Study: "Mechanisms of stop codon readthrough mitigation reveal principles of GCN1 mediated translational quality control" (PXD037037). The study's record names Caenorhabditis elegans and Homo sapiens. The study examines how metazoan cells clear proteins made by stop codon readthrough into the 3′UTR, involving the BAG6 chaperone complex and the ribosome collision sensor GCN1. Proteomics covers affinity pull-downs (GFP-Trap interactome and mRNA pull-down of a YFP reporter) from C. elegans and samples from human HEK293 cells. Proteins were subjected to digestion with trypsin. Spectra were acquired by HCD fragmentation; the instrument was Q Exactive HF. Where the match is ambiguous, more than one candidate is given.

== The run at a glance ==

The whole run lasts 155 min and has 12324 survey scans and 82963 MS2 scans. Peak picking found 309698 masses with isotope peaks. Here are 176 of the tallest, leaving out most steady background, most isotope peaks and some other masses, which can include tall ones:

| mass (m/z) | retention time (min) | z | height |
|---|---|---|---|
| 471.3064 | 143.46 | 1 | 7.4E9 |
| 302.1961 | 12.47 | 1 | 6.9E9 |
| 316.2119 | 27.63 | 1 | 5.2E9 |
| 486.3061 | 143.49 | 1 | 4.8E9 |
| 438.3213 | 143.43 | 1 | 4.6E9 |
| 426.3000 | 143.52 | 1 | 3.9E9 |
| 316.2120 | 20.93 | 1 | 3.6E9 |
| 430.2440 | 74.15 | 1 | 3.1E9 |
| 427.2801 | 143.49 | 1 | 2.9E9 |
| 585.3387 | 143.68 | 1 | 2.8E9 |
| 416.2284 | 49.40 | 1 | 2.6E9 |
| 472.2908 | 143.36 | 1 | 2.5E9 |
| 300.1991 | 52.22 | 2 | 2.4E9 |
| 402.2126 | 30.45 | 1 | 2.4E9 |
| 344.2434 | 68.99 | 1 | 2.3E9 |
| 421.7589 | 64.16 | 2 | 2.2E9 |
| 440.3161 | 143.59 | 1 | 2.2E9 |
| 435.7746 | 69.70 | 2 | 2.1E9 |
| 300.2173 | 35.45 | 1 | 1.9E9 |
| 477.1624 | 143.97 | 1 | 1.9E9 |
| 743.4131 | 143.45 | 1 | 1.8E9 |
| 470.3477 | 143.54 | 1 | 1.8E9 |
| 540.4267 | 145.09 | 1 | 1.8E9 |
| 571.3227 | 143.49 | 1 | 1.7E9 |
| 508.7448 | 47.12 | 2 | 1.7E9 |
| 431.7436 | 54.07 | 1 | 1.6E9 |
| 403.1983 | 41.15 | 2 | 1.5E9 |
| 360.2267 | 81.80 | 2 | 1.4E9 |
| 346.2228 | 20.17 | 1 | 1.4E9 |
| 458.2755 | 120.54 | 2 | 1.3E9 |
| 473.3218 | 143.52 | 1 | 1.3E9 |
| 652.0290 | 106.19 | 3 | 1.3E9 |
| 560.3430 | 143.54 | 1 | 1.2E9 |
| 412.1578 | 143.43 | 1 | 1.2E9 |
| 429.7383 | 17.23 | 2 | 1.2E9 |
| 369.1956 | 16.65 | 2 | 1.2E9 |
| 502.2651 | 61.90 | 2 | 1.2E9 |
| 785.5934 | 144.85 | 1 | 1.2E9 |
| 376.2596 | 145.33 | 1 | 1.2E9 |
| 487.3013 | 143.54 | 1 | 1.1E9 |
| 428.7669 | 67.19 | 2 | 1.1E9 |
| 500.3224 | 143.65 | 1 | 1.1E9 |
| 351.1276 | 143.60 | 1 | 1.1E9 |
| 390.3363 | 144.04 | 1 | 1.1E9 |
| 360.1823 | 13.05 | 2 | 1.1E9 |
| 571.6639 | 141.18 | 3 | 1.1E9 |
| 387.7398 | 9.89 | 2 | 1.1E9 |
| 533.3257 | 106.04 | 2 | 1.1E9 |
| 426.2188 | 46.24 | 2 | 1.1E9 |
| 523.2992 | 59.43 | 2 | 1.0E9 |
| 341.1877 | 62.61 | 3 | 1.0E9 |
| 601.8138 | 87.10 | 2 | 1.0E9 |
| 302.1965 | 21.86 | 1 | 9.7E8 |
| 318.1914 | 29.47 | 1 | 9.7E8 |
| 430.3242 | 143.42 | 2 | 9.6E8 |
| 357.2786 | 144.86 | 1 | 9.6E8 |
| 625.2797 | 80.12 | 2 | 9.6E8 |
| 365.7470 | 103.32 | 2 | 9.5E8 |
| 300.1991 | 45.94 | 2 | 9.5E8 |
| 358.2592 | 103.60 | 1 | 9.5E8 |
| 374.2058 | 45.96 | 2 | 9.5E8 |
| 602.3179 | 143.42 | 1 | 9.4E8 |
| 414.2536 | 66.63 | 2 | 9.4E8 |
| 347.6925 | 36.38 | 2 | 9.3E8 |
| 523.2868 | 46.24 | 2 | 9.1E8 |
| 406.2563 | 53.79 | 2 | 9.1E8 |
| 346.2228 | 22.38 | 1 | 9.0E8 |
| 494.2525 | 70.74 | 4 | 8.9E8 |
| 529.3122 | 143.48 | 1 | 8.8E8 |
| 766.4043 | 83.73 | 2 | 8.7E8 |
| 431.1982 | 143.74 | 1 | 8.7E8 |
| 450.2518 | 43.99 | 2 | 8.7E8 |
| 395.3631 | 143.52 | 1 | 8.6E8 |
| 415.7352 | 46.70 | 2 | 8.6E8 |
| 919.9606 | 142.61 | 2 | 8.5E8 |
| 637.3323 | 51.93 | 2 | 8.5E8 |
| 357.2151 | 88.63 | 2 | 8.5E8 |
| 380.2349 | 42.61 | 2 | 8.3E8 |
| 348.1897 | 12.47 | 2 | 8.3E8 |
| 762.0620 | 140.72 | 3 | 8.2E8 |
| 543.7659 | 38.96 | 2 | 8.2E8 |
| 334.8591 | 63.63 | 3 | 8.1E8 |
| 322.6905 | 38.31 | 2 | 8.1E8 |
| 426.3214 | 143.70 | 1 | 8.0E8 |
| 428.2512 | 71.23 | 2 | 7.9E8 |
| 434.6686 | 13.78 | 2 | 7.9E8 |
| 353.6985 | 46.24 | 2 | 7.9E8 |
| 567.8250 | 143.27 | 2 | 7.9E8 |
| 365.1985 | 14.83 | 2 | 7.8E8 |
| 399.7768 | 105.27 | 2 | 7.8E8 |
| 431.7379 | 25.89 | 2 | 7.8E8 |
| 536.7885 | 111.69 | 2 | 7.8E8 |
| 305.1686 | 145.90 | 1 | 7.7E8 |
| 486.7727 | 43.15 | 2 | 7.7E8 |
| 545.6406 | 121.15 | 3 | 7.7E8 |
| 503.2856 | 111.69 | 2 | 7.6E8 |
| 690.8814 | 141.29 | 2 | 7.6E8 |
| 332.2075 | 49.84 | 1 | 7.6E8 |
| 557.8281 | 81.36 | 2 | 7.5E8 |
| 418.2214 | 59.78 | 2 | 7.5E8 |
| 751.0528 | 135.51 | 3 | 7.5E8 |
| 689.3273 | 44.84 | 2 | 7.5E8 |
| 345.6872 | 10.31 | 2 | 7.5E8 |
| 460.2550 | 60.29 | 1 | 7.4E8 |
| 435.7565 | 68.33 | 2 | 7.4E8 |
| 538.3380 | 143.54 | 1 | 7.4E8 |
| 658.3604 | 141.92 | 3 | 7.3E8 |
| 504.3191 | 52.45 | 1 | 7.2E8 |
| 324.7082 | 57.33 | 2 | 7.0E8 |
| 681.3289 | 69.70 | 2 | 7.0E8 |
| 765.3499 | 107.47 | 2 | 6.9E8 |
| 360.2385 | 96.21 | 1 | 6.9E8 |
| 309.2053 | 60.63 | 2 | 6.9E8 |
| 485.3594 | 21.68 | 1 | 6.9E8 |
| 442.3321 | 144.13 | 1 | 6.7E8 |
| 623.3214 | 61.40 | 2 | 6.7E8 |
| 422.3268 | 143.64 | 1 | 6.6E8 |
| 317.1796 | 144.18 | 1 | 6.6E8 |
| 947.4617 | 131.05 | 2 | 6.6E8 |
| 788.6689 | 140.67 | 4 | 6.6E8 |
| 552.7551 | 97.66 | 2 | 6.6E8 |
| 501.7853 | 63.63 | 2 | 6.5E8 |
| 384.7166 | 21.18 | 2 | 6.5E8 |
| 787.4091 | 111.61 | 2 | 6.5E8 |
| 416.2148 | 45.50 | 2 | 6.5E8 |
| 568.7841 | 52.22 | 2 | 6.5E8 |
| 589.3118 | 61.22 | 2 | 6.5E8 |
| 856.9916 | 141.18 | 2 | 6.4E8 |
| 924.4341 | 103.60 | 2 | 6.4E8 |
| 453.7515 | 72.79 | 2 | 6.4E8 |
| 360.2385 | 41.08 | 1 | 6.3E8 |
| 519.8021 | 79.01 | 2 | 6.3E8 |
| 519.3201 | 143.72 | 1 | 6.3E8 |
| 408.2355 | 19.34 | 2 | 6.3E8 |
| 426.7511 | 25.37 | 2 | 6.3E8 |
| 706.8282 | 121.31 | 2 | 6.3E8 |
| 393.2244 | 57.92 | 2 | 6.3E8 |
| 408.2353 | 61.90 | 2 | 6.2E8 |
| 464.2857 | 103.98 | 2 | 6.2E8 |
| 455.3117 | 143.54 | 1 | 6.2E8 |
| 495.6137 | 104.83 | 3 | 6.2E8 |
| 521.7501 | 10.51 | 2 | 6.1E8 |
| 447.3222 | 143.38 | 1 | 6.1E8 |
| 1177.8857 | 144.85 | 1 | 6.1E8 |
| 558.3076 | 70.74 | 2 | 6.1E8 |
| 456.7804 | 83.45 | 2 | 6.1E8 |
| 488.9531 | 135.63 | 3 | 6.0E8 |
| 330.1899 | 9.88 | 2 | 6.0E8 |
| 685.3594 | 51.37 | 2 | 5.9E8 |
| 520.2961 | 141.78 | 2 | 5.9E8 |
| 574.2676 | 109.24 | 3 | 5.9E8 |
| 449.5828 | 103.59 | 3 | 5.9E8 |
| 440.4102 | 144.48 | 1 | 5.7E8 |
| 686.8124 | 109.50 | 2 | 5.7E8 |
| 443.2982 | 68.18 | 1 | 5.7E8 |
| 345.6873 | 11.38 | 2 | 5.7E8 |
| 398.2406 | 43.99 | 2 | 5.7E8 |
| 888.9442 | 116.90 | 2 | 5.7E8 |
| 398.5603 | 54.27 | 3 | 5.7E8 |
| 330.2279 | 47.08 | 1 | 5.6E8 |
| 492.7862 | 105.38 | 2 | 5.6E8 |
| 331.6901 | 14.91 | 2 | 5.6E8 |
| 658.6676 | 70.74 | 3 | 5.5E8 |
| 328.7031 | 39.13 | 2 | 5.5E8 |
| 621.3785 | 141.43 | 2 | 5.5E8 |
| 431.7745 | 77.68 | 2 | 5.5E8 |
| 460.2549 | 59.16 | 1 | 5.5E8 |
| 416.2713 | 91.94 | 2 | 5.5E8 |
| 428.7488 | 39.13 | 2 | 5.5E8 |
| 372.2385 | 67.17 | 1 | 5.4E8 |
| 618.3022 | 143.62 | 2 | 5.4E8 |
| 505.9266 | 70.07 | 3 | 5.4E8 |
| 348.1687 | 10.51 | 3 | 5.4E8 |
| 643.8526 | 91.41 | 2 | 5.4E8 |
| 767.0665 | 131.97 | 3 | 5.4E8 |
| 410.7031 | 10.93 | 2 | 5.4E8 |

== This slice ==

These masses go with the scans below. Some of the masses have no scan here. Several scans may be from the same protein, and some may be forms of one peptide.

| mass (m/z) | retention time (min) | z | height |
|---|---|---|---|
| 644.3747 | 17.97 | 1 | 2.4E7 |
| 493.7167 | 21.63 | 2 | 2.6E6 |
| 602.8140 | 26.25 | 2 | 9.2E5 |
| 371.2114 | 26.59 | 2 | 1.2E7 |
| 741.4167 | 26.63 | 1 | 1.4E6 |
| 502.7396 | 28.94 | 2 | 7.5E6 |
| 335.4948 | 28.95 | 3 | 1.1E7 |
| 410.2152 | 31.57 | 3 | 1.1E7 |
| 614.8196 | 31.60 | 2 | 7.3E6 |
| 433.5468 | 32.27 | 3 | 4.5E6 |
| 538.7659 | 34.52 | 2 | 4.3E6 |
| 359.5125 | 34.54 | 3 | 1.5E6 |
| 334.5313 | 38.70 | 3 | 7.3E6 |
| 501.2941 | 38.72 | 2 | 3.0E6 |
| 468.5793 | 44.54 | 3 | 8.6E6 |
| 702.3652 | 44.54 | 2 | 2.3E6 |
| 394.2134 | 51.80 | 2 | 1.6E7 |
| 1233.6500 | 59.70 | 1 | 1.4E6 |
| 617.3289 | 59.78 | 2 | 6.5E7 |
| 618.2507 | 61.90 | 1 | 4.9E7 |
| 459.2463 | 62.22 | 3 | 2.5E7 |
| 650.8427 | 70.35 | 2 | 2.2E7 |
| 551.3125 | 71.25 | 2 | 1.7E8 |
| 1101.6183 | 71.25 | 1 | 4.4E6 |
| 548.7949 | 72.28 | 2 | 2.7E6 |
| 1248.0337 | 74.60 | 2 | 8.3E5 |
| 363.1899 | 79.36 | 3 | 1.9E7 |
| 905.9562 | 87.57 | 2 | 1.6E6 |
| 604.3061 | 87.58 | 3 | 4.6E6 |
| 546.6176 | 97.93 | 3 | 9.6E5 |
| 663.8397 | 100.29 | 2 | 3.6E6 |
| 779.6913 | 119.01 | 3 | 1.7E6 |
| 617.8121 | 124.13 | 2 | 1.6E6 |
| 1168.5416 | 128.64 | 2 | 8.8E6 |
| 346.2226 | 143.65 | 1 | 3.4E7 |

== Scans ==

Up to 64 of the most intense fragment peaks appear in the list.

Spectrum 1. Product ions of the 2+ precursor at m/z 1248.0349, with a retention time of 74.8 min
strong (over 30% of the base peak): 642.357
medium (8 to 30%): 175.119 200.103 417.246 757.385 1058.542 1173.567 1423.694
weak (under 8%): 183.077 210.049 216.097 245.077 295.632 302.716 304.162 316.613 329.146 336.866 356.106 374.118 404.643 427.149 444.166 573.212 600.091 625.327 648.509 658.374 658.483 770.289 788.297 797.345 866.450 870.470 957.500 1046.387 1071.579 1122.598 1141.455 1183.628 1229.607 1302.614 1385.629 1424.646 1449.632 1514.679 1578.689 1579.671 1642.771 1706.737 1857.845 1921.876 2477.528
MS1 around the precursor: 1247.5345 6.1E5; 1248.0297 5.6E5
Proposed sequence: AQEDESQQEM[+15.9949]EDTSIDPQLER as its M+1 isotope (99%)
Source protein: Dynamin (dyn-1, P39055)
Peak labels: y1 175.12 | y2 304.16 | y3 417.25 | y5 642.36 | y6 757.39 | y7 870.47 | y8 957.50 | y9 1058.54 | y10 1173.57 | y11 1302.61 | y12 1449.63 | y13 1578.69 | y14 1706.74 | y16 1921.88 | b2 200.10 | b3 329.15 | b4 444.17 | b5 573.21 | b7 788.30 | y5-NH3 625.33 | y16-CH4SO 1857.85 | b2-NH3 183.08 | b4-NH3 427.15 | b7-H2O 770.29 | internal SQ 216.10 | internal ED 245.08 | internal EDE-H2O 356.11 | internal EDE 374.12

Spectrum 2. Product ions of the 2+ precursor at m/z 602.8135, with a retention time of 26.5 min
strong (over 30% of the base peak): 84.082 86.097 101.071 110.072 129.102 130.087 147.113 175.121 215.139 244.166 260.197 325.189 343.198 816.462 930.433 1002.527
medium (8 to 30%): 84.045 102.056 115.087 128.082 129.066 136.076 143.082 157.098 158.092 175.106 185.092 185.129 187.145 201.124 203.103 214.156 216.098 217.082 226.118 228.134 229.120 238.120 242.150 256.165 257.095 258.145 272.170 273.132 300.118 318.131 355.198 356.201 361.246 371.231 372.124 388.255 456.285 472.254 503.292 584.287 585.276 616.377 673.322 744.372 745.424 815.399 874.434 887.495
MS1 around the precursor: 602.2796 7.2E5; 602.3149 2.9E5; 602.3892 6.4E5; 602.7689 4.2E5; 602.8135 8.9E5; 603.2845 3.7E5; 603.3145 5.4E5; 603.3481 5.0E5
Proposed sequence: TTDAAEIEARK (99%)
Source protein: RRM domain-containing protein (drr-2, O45781)
Peak labels: y1 147.11 | y4 503.29 | y5 616.38 | y6 745.42 | y7 816.46 | y8 887.50 | y9 1002.53 | b2 203.10 | b3 318.13 | y1-H2O 129.10 | y1-NH3 130.09 | b2-H2O 185.09 | b3-H2O 300.12 | a2 175.11 | imm E-H2O 84.05 | imm K-NH3 84.08 | imm L/I 86.10 | imm E 102.06

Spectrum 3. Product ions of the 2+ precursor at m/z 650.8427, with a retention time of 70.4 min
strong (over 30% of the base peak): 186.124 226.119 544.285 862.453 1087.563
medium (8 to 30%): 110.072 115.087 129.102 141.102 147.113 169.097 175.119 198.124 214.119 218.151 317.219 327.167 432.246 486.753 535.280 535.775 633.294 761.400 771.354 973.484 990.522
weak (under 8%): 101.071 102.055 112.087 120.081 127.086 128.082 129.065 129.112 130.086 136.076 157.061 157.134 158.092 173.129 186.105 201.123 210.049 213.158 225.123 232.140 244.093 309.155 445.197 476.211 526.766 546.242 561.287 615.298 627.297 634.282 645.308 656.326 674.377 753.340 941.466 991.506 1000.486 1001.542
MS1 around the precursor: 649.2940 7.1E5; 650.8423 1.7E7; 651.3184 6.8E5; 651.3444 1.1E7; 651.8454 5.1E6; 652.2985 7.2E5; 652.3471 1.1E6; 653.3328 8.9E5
Proposed sequence: NVPQTSIEDVAK (99%)
Source protein: Fatty acid synthase (fasn-1, P91871)
Peak labels: y1 147.11 | y2 218.15 | y3 317.22 | y4 432.25 | y5 561.29 | y6 674.38 | y7 761.40 | y8 862.45 | y9 990.52 | y10 1087.56 | y10++ 544.29 | b2 214.12 | y1-H2O 129.10 | y1-NH3 130.09 | y2-NH3 201.12 | y9-NH3 973.48 | y9-H2O++ 486.75 | y10-H2O++ 535.28 | y10-NH3++ 535.78 | a2 186.12 | internal PQ-CO 198.12 | internal PQ 226.12 | internal PQT-H2O 309.16 | internal PQT 327.17 | internal SIED 445.20 | internal PQTSIE 656.33 | imm Q 101.07 | imm E 102.06

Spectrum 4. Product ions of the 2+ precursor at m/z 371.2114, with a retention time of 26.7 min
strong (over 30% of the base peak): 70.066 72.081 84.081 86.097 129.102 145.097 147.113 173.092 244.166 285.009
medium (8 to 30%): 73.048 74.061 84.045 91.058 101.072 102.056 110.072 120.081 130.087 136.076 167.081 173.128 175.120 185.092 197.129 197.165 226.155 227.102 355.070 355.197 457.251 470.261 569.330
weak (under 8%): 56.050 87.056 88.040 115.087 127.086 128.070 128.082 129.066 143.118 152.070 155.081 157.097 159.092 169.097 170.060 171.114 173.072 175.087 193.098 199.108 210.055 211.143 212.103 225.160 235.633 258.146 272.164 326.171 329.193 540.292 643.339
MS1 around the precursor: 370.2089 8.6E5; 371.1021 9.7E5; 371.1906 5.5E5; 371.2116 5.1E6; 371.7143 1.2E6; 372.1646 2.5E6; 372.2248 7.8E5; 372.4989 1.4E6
Proposed sequence: TAVPEPK (85%)
Source protein: Fatty acid synthase (fasn-1, P91871)
Peak labels: y1 147.11 | y2 244.17 | y4 470.26 | y4++ 235.63 | y5 569.33 | b2 173.09 | b3 272.16 | y1-H2O 129.10 | y1-NH3 130.09 | y2-H2O 226.16 | y3-H2O 355.20 | b2-H2O 155.08 | a1 74.06 | a2 145.10 | internal AV-CO 143.12 | internal AV 171.11 | internal VP 197.13 | internal PE-CO 199.11 | internal PE 227.10 | internal VPE 326.17 | imm P 70.07 | imm V 72.08 | imm E-H2O 84.05 | imm K-NH3 84.08 | imm E 102.06

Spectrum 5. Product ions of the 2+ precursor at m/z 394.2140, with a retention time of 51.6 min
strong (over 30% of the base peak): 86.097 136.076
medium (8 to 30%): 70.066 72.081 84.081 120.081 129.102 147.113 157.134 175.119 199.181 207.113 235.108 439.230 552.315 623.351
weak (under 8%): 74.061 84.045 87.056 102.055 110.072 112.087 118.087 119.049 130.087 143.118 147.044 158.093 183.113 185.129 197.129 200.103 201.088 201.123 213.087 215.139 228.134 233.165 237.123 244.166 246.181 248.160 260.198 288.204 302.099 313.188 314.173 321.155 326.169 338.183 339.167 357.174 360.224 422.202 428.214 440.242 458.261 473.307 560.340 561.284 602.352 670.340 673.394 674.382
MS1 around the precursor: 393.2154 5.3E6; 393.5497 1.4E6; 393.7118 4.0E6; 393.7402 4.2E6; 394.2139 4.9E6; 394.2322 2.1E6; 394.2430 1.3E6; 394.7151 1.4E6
Proposed sequence: unassigned

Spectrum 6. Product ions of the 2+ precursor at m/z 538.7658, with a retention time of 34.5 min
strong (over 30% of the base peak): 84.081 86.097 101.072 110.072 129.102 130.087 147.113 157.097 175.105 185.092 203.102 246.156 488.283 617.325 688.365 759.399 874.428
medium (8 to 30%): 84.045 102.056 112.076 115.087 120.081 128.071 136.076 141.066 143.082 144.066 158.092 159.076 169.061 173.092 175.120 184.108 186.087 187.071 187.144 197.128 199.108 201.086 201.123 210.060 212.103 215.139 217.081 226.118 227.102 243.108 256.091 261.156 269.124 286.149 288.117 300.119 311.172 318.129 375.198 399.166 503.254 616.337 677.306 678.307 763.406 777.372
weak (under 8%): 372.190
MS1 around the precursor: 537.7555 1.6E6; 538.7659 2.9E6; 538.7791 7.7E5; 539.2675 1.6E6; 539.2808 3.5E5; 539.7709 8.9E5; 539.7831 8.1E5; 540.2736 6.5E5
Against scan 2, the neutral mass is about 128.10 Da lighter. Recurring here: scan 2's b2 and b3. Moved by the same mass: scan 2's y4 to 375.20 (y3 here), y5 to 488.28 (y4 here), y6 to 617.33 (y5 here), y7 to 688.37 (y6 here), y8 to 759.40 (y7 here).
Proposed sequence: TTDAAEIEAR (99%)
Source protein: RRM domain-containing protein (drr-2, O45781)
Peak labels: y1 175.12 | y2 246.16 | y3 375.20 | y4 488.28 | y5 617.33 | y6 688.37 | y7 759.40 | y8 874.43 | b2 203.10 | b3 318.13 | y1-NH3 158.09 | b2-H2O 185.09 | b3-H2O 300.12 | a2 175.11 | internal AA-CO 115.09 | internal AA 143.08 | internal DA-CO 159.08 | internal AE-CO 173.09 | internal DA 187.07 | internal AE 201.09 | internal TD 217.08 | internal TDA 288.12 | imm E-H2O 84.05 | imm L/I 86.10 | imm E 102.06

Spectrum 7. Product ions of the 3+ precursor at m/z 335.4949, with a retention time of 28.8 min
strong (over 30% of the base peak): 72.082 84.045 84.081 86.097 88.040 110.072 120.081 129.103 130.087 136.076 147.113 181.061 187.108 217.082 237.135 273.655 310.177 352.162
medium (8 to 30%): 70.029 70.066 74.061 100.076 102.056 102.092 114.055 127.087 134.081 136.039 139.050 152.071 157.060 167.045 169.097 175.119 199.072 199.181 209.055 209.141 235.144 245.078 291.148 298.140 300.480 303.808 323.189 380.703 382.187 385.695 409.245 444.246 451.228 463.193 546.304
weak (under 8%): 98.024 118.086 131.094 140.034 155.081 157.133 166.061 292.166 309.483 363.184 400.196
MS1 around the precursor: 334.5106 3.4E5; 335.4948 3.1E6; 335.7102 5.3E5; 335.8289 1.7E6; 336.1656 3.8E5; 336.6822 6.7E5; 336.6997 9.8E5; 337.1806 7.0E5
Proposed sequence: DEDVHVYK (99%)
Source protein: Fatty acid synthase (fasn-1, P91871)
Peak labels: y1 147.11 | y1++ 74.06 | y2 310.18 | y3 409.25 | y4 546.30 | y4++ 273.66 | y5++ 323.19 | y6++ 380.70 | b2 245.08 | y1-H2O 129.10 | y1-NH3 130.09 | y2-H2O 292.17 | a1 88.04 | a2 217.08 | internal VH-CO 209.14 | internal VH 237.14 | internal DVH 352.16 | internal HVY 400.20 | internal DVHV 451.23 | imm V 72.08 | imm E-H2O 84.05 | imm K-NH3 84.08 | imm E 102.06 | imm H 110.07 | imm Y 136.08

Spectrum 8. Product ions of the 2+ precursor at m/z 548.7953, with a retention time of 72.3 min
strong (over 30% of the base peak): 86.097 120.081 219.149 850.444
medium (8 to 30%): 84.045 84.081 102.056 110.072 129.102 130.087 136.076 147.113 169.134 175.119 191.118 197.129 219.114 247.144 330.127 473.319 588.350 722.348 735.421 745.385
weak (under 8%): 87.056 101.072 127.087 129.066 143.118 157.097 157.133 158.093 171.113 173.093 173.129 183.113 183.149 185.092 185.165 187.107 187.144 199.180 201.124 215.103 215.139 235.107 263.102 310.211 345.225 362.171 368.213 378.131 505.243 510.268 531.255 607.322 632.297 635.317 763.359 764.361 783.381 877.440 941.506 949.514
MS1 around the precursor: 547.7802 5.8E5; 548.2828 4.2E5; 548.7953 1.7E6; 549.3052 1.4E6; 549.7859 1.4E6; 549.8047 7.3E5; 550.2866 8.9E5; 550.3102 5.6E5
Proposed sequence: FVDFDAVRK (99%)
Source protein: Dynamin (dyn-1, P39055)
Peak labels: y1 147.11 | y4 473.32 | y5 588.35 | y6 735.42 | y6++ 368.21 | y7 850.44 | y8 949.51 | b2 247.14 | b3 362.17 | y1-H2O 129.10 | y1-NH3 130.09 | a2 219.15 | internal AV-CO 143.12 | internal AV 171.11 | internal VD-CO 187.11 | internal VD 215.10 | internal DF-CO 235.11 | internal DF 263.10 | internal DFD 378.13 | imm K-NH3 84.08 | imm F 120.08

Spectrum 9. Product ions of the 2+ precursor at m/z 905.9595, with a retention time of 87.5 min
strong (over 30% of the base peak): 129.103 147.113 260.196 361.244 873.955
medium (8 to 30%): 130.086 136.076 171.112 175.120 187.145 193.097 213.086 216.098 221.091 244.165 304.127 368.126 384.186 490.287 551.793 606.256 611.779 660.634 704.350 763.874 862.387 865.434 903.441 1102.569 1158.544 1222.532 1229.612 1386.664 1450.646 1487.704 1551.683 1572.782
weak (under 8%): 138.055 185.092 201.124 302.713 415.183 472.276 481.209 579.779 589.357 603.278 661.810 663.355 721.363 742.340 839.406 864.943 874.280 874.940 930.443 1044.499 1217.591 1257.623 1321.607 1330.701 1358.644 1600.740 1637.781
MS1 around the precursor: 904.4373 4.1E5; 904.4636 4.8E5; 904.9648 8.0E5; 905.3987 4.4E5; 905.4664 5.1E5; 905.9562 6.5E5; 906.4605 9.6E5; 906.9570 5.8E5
Proposed sequence: GYM[+15.9949]LLDRENNVETLK (99%)
Source protein: Fatty acid synthase (fasn-1, P91871)
Peak labels: y1 147.11 | y2 260.20 | y3 361.24 | y4 490.29 | y5 589.36 | y9 1102.57 | y9++ 551.79 | y10 1217.59 | y11 1330.70 | b2 221.09 | b3 368.13 | b4 481.21 | b7 865.43 | b10 1222.53 | b10++ 611.78 | b11 1321.61 | b12 1450.65 | b13 1551.68 | y1-H2O 129.10 | y1-NH3 130.09 | y4-H2O 472.28 | y13-H2O 1572.78 | b3-CH4SO 304.13 | b9-CH4SO 1044.50 | b10-CH4SO 1158.54 | b10-NH3++ 603.28 | b11-CH4SO 1257.62 | b12-CH4SO 1386.66 | b13-CH4SO 1487.70 | a2 193.10 | p-CH4SO++ 873.96 | imm Y 136.08

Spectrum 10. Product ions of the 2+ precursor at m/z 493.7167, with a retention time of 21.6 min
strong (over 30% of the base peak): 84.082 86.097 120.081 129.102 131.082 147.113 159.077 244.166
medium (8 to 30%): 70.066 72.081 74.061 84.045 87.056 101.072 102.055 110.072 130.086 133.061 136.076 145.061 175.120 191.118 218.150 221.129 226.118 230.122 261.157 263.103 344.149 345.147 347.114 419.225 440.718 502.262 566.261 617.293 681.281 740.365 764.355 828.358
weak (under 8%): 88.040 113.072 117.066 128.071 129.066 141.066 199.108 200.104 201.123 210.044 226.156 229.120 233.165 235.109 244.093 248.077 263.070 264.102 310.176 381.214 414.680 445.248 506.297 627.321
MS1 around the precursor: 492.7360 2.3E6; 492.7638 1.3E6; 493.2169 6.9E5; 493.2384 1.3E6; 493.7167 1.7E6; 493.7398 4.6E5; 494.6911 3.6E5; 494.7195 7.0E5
Proposed sequence: SAFDM[+15.9949]SANK (99%)
Source protein: Fatty acid synthase (fasn-1, P91871)
Peak labels: y1 147.11 | y2 261.16 | y4 419.23 | y5 566.26 | y6 681.28 | y7 828.36 | y7++ 414.68 | b2 159.08 | y1-H2O 129.10 | y1-NH3 130.09 | y5-CH4SO 502.26 | y6-CH4SO 617.29 | y7-CH4SO 764.36 | b2-H2O 141.07 | a2 131.08 | imm K-NH3 84.08 | imm N 87.06 | imm D 88.04 | imm F 120.08

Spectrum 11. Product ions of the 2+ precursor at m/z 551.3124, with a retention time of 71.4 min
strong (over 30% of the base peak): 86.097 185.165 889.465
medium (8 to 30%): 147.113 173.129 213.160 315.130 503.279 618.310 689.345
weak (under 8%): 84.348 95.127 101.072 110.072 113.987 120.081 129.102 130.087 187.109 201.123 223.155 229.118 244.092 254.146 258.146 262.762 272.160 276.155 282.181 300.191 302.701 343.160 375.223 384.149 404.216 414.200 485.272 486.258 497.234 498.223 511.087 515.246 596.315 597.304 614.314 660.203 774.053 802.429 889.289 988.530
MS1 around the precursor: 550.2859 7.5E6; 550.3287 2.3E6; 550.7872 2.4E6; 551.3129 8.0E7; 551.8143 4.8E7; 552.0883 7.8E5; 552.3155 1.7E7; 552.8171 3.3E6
Proposed sequence: IVSLADQVEK (99%)
Source protein: Protein disulfide-isomerase 1 (pdi-1, Q17967)
Peak labels: y1 147.11 | y2 276.16 | y3 375.22 | y4 503.28 | y5 618.31 | y6 689.35 | y7 802.43 | y8 889.47 | y9 988.53 | b2 213.16 | b3 300.19 | y1-H2O 129.10 | y1-NH3 130.09 | y2-H2O 258.15 | y4-H2O 485.27 | y4-NH3 486.26 | b3-H2O 282.18 | a2 185.17 | internal SL-CO 173.13 | internal VS 187.11 | internal SL 201.12 | internal VE 229.12 | internal DQ 244.09 | internal SLA 272.16 | internal ADQ 315.13 | internal DQV 343.16 | internal ADQV 414.20 | imm L/I 86.10 | imm Q 101.07

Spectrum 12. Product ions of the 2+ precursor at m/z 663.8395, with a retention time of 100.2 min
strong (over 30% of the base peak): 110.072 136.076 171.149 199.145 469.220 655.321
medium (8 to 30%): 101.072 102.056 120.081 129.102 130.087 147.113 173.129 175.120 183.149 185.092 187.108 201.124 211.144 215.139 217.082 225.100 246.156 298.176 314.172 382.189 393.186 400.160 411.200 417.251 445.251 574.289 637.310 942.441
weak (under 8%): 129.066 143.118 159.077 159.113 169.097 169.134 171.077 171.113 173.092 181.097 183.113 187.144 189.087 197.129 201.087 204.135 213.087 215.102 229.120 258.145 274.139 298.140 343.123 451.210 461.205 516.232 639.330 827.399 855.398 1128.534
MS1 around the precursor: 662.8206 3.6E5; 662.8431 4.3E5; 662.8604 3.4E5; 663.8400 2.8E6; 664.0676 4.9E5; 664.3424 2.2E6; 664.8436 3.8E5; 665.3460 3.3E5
Proposed sequence: VVDTSGIPFHSPA (99%)
Source protein: Fatty acid synthase (fasn-1, P91871)
Peak labels: y2 187.11 | y3 274.14 | y4 411.20 | y6 655.32 | y11 1128.53 | b2 199.15 | b3 314.17 | y2-H2O 169.10 | y4-H2O 393.19 | y6-H2O 637.31 | a2 171.15 | internal SGI 258.15 | internal PFH 382.19 | internal PFHS 469.22 | imm H 110.07 | imm F 120.08

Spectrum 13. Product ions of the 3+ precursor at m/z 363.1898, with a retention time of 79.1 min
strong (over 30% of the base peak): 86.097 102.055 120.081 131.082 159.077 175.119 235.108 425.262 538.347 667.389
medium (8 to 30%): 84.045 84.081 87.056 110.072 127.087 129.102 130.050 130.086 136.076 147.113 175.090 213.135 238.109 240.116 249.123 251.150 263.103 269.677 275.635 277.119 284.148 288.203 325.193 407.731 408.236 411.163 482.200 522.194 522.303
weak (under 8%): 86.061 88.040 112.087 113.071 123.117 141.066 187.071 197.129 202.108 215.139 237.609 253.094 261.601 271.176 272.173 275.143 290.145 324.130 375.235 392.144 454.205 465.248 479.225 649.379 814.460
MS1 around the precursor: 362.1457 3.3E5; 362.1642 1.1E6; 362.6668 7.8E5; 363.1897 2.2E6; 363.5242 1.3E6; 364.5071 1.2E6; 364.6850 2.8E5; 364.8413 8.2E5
Proposed sequence: SADFELHIR (99%)
Source protein: Fatty acid synthase (fasn-1, P91871)
Peak labels: y1 175.12 | y2 288.20 | y3 425.26 | y3++ 213.14 | y4 538.35 | y4++ 269.68 | y5 667.39 | y6 814.46 | y6++ 407.73 | y7++ 465.25 | b2 159.08 | y2-NH3 271.18 | y3-NH3 408.24 | y5-H2O 649.38 | y5-H2O++ 325.19 | b2-H2O 141.07 | a2 131.08 | internal AD 187.07 | internal DF-CO 235.11 | internal FE-CO 249.12 | internal LH 251.15 | internal DF 263.10 | internal FE 277.12 | internal DFE 392.14 | imm E-H2O 84.05 | imm L/I 86.10 | imm D 88.04 | imm E 102.06 | imm H 110.07 | imm R-NH3 112.09 | imm F 120.08

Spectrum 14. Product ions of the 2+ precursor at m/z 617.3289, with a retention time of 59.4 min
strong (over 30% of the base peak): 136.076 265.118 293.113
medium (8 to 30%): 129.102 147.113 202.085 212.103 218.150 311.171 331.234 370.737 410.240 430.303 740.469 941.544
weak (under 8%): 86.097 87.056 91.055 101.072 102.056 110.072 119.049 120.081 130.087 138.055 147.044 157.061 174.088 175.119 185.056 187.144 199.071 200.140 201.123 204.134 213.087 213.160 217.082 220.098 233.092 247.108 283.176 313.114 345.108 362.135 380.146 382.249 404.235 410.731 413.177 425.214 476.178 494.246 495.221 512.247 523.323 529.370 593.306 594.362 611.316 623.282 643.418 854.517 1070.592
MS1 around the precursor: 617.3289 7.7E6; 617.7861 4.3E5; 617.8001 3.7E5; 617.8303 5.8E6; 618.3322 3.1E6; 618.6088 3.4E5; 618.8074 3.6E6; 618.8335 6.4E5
Proposed sequence: YESNPNVVIAK (99%)
Source protein: Protein disulfide-isomerase 1 (pdi-1, Q17967)
Peak labels: y1 147.11 | y2 218.15 | y3 331.23 | y4 430.30 | y5 529.37 | y6 643.42 | y7 740.47 | y7++ 370.74 | y8 854.52 | y9 941.54 | y10 1070.59 | b2 293.11 | b3 380.15 | y1-H2O 129.10 | y1-NH3 130.09 | y2-H2O 200.14 | y2-NH3 201.12 | b3-H2O 362.14 | b4-H2O 476.18 | a2 265.12 | internal ES-H2O 199.07 | internal NP 212.10 | internal VI 213.16 | internal ES 217.08 | internal PNV 311.17 | internal PNVV 410.24 | internal SNPN 413.18 | internal NPNV 425.21 | internal PNVVI 523.32 | internal PNVVIA 594.36 | imm L/I 86.10 | imm N 87.06 | imm E 102.06 | imm Y 136.08

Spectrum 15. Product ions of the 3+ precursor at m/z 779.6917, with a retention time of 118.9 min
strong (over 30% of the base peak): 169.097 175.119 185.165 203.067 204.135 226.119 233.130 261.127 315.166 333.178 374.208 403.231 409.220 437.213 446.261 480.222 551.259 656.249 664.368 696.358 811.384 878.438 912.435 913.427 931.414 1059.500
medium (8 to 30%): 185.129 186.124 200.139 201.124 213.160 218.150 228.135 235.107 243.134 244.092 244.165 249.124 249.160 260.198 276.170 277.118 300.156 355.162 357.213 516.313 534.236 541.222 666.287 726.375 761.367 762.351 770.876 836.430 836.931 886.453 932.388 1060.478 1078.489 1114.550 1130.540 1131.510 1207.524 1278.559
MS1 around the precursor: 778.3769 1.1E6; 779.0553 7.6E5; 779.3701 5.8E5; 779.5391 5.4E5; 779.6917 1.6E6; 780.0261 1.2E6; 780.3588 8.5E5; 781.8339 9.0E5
Proposed sequence: FKPQEGEDFEAFTN[+0.9840]SYLEGK (99%)
Source protein: Protein disulfide-isomerase 1 (pdi-1, Q17967)
Peak labels: y2 204.14 | y3 333.18 | y4 446.26 | y6 696.36 | y7 811.38 | y8 912.44 | y9 1059.50 | y10 1130.54 | b2 276.17 | b8 931.41 | b9 1078.49 | b10 1207.52 | b11 1278.56 | y2-H2O 186.12 | y3-H2O 315.17 | b9-H2O 1060.48 | internal LEG 300.16 | internal PQE 355.16 | internal PQEGE 541.22 | internal PQEGED 656.25

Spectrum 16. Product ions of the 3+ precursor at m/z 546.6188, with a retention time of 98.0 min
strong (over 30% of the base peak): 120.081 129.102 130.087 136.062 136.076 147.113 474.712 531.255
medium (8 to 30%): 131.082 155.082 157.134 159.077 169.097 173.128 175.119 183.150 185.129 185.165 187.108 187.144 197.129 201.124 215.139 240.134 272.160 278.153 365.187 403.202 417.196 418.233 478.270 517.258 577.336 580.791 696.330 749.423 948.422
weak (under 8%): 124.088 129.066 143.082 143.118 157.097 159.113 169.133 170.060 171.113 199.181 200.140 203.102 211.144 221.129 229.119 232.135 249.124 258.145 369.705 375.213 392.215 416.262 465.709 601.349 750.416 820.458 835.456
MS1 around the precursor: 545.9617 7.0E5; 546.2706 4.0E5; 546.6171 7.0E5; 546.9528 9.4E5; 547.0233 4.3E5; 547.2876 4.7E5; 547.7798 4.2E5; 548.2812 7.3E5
Proposed sequence: [-17.0265]-QALERDHDIVLSMK (99%)
Source protein: Fatty acid synthase (fasn-1, P91871)
Peak labels: y1 147.11 | y2 278.15 | y3 365.19 | y4 478.27 | y5 577.34 | b6 696.33 | b7++ 417.20 | b8 948.42 | b8++ 474.71 | b9++ 531.26 | b10++ 580.79 | y1-H2O 129.10 | y1-NH3 130.09 | b8-H2O++ 465.71 | a2 155.08

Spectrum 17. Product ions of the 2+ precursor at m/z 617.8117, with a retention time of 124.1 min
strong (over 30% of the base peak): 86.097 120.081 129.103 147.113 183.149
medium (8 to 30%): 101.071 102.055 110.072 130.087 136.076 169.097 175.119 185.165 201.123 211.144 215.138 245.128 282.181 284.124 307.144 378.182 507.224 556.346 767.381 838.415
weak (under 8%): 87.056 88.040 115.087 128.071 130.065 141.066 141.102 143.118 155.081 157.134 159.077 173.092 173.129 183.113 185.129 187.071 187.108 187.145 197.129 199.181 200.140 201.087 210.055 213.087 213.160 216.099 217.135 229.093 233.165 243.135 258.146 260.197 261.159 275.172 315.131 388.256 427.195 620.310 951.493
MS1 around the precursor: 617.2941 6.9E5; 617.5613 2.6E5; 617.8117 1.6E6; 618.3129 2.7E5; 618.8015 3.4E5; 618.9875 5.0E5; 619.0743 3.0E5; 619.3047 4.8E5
Proposed sequence: ADPIAFIEAC[+57.0215]K (99%)
Source protein: Fatty acid synthase (fasn-1, P91871)
Peak labels: y1 147.11 | y2 307.14 | y3 378.18 | y4 507.22 | y5 620.31 | y6 767.38 | y7 838.42 | y8 951.49 | b2 187.07 | b3 284.12 | y1-H2O 129.10 | y1-NH3 130.09 | a2 159.08 | internal PIA 282.18 | imm L/I 86.10 | imm D 88.04 | imm E 102.06 | imm F 120.08
Probably mixed in: NNTPFNASDDAFPALGAK (3+), giving b2 229.09 | y3 275.17 | y4 388.26 | b4 427.20 | y6 556.35

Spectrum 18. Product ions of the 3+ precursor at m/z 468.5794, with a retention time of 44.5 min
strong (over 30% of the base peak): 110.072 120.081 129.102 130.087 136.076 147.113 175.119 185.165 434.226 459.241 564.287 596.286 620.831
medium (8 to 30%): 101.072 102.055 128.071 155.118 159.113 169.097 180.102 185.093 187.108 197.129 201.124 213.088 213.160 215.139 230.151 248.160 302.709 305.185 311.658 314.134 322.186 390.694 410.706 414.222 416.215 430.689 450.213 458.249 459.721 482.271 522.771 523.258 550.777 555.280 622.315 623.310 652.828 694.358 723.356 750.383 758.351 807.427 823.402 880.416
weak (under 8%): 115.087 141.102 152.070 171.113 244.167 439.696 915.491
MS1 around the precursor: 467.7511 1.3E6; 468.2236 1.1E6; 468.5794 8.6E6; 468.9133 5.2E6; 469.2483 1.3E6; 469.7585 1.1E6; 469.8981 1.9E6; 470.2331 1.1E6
Proposed sequence: VIM[+15.9949]EIRPDEGTK (99%)
Source protein: Fatty acid synthase (fasn-1, P91871)
Peak labels: y1 147.11 | y2 248.16 | y3 305.19 | y4 434.23 | y8 915.49 | y8++ 458.25 | y9++ 522.77 | y10++ 596.29 | y11++ 652.83 | b2 213.16 | y1-H2O 129.10 | y1-NH3 130.09 | y2-H2O 230.15 | y4-H2O 416.22 | y10-CH4SO++ 564.29 | y11-CH4SO++ 620.83 | a2 185.17 | internal IRPD 482.27 | imm E 102.06

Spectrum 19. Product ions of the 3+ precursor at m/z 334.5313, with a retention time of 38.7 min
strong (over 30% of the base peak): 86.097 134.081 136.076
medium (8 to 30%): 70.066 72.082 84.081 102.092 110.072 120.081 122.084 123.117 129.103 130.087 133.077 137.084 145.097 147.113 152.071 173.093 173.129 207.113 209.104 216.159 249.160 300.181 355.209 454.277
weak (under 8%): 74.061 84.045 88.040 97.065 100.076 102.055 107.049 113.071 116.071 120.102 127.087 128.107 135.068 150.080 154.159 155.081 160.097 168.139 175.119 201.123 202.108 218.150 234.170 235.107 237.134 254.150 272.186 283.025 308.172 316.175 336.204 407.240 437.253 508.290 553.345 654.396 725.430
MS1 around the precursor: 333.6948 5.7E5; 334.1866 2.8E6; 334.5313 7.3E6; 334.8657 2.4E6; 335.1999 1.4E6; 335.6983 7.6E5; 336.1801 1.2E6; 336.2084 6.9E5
Proposed sequence: LYATVVHAK (99%)
Source protein: Fatty acid synthase (fasn-1, P91871)
Peak labels: y1 147.11 | y1++ 74.06 | y2 218.15 | y3 355.21 | y4 454.28 | y5 553.35 | y6 654.40 | y7 725.43 | y1-H2O 129.10 | y1-NH3 130.09 | y2-NH3 201.12 | y4-NH3 437.25 | a2 249.16 | internal AT-CO 145.10 | internal AT-H2O 155.08 | internal AT 173.09 | internal YA-CO 207.11 | internal HA 209.10 | internal YA 235.11 | internal VH 237.13 | internal VHA 308.17 | internal VVH 336.20 | internal VVHA 407.24 | imm V 72.08 | imm K-NH3 84.08 | imm L/I 86.10 | imm H 110.07 | imm Y 136.08

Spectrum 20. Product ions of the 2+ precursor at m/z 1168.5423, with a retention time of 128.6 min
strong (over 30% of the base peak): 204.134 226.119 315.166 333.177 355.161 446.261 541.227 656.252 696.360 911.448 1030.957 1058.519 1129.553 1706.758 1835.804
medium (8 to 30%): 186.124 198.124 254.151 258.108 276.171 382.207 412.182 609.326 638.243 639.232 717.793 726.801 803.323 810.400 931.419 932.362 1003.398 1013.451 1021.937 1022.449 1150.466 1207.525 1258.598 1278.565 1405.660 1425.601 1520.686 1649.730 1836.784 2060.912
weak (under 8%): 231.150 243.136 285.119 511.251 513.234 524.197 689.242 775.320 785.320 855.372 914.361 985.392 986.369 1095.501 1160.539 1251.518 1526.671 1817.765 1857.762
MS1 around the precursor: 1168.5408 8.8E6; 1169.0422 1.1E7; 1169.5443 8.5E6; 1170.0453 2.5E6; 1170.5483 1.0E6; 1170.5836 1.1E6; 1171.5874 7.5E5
Compared with scan 15, this peptide measures about 0.98 Da lighter. Recurring here: scan 15's b2, b8, b10, b11, y2, y3, y4 and y6. Moved by the same mass: scan 15's y7 to 810.40, y8 to 911.45, y9 to 1058.52, y10 to 1129.55.
Proposed sequence: FKPQEGEDFEAFTNSYLEGK (99%)
Source protein: Protein disulfide-isomerase 1 (pdi-1, Q17967)
Peak labels: y2 204.13 | y3 333.18 | y4 446.26 | y5 609.33 | y6 696.36 | y7 810.40 | y8 911.45 | y9 1058.52 | y10 1129.55 | y11 1258.60 | y12 1405.66 | y13 1520.69 | y14 1649.73 | y15 1706.76 | y16 1835.80 | y18 2060.91 | y18++ 1030.96 | b2 276.17 | b8 931.42 | b10 1207.53 | b11 1278.57 | b13 1526.67 | y2-H2O 186.12 | y3-H2O 315.17 | y18-NH3++ 1022.45 | b15-H2O++ 855.37 | internal PQ-CO 198.12 | internal PQ 226.12 | internal LE 243.14 | internal QE 258.11 | internal PQE 355.16 | internal PQEG 412.18 | internal PQEGE 541.23 | internal PQEGED 656.25

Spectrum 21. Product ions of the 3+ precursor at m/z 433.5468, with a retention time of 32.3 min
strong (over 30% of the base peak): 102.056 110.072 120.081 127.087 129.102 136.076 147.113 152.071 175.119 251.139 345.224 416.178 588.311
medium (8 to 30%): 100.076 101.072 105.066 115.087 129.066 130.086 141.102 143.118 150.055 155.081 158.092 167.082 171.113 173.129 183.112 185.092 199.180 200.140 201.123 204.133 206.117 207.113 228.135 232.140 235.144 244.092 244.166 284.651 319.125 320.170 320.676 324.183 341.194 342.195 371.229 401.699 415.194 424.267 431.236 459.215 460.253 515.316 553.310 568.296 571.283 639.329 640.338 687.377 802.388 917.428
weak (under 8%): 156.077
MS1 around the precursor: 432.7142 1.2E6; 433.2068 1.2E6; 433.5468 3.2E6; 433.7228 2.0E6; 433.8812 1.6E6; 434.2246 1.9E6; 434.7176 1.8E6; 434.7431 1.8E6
Proposed sequence: GPNIDYAHQQR (99%)
Source protein: Protein patched homolog 1 (ptc-1, Q09614)
Peak labels: y1 175.12 | y3 431.24 | y4 568.30 | y4++ 284.65 | y5 639.33 | y5++ 320.17 | y6 802.39 | y6++ 401.70 | y7 917.43 | y7++ 459.22 | b2 155.08 | y1-NH3 158.09 | a2 127.09 | imm Q 101.07 | imm H 110.07 | imm Y 136.08

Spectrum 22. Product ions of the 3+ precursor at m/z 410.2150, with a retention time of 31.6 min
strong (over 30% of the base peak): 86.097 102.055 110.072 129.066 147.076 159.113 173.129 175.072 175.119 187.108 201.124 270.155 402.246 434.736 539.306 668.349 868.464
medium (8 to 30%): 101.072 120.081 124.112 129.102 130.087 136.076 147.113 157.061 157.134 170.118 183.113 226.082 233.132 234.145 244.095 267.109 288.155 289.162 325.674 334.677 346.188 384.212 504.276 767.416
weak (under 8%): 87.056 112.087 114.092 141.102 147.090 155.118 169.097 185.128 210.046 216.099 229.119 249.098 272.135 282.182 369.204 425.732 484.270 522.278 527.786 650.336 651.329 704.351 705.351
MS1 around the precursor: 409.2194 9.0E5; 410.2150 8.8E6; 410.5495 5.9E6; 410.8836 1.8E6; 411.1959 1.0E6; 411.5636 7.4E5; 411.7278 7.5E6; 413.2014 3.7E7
Proposed sequence: SSSVTVEHINR (99%)
Source protein: Fatty acid synthase (fasn-1, P91871)
Peak labels: y1 175.12 | y2 289.16 | y3 402.25 | y4 539.31 | y4++ 270.16 | y5 668.35 | y5++ 334.68 | y6 767.42 | y6++ 384.21 | y7 868.46 | y7++ 434.74 | y8++ 484.27 | y9++ 527.79 | b2 175.07 | y2-NH3 272.14 | y4-NH3 522.28 | y5-H2O 650.34 | y5-H2O++ 325.67 | y7-H2O++ 425.73 | b2-H2O 157.06 | b3-H2O 244.10 | a2 147.08 | internal SV-CO 159.11 | internal SV-H2O 169.10 | internal VT-CO 173.13 | internal VT-H2O 183.11 | internal SV 187.11 | internal VT 201.12 | internal VE 229.12 | internal EH-H2O 249.10 | internal EH 267.11 | internal SVT 288.16 | imm L/I 86.10 | imm N 87.06 | imm E 102.06 | imm H 110.07 | imm R-NH3 112.09

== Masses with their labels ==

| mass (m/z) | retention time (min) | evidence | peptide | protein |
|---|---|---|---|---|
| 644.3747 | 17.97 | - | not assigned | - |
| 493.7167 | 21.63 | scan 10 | SAFDM[+15.9949]SANK | fasn-1 |
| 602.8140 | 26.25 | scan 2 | TTDAAEIEARK | drr-2 |
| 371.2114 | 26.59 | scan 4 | TAVPEPK | fasn-1 |
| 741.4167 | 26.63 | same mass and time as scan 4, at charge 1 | TAVPEPK | fasn-1 |
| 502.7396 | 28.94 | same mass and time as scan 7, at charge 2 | DEDVHVYK | fasn-1 |
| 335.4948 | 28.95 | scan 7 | DEDVHVYK | fasn-1 |
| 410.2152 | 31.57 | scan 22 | SSSVTVEHINR | fasn-1 |
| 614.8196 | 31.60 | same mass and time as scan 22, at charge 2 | SSSVTVEHINR | fasn-1 |
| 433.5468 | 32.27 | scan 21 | GPNIDYAHQQR | ptc-1 |
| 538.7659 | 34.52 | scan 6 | TTDAAEIEAR | drr-2 |
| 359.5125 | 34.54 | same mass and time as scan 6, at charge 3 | TTDAAEIEAR | drr-2 |
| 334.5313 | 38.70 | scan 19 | LYATVVHAK | fasn-1 |
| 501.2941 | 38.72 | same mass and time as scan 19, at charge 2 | LYATVVHAK | fasn-1 |
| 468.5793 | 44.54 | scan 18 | VIM[+15.9949]EIRPDEGTK | fasn-1 |
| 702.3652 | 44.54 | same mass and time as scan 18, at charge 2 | VIM[+15.9949]EIRPDEGTK | fasn-1 |
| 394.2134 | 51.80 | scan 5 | not assigned | - |
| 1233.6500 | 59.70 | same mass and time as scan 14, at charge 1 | YESNPNVVIAK | pdi-1 |
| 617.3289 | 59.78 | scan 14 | YESNPNVVIAK | pdi-1 |
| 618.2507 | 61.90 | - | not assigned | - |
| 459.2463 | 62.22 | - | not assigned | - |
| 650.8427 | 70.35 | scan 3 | NVPQTSIEDVAK | fasn-1 |
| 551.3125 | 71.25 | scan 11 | IVSLADQVEK | pdi-1 |
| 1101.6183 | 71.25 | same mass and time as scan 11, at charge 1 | IVSLADQVEK | pdi-1 |
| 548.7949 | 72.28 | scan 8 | FVDFDAVRK | dyn-1 |
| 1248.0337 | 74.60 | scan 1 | AQEDESQQEM[+15.9949]EDTSIDPQLER as its M+1 isotope | dyn-1 |
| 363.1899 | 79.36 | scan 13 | SADFELHIR | fasn-1 |
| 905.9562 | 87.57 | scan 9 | GYM[+15.9949]LLDRENNVETLK | fasn-1 |
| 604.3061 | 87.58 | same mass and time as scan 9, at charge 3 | GYM[+15.9949]LLDRENNVETLK | fasn-1 |
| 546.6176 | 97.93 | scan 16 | [-17.0265]-QALERDHDIVLSMK | fasn-1 |
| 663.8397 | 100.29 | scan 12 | VVDTSGIPFHSPA | fasn-1 |
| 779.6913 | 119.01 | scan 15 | FKPQEGEDFEAFTN[+0.9840]SYLEGK | pdi-1 |
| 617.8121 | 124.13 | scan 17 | ADPIAFIEAC[+57.0215]K | fasn-1 |
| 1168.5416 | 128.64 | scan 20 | FKPQEGEDFEAFTNSYLEGK | pdi-1 |
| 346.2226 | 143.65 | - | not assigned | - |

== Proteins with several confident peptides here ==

- Scans 1 and 8: 2 peptides of Dynamin (dyn-1, P39055). These scans cover residues 93-101 and 631-651 of its 830 residues.
- Scans 2 and 6: 2 peptides of RRM domain-containing protein (drr-2, O45781). These scans cover residues 181-191 of its 207 residues.
- Scans 3, 4, 7, 9, 10, 12, 13, 16, 17, 18, 19 and 22: 12 peptides of Fatty acid synthase (fasn-1, P91871). These scans cover residues 278-286, 504-518, 714-726, 740-746, 1394-1404, 1554-1562, 1606-1613, 1815-1823, 1945-1956, 2256-2269, 2383-2394 and 2599-2609 of its 2613 residues.
- Scans 11, 14, 15 and 20: 3 peptides of Protein disulfide-isomerase 1 (pdi-1, Q17967). These scans cover residues 317-346 and 410-420 of its 485 residues.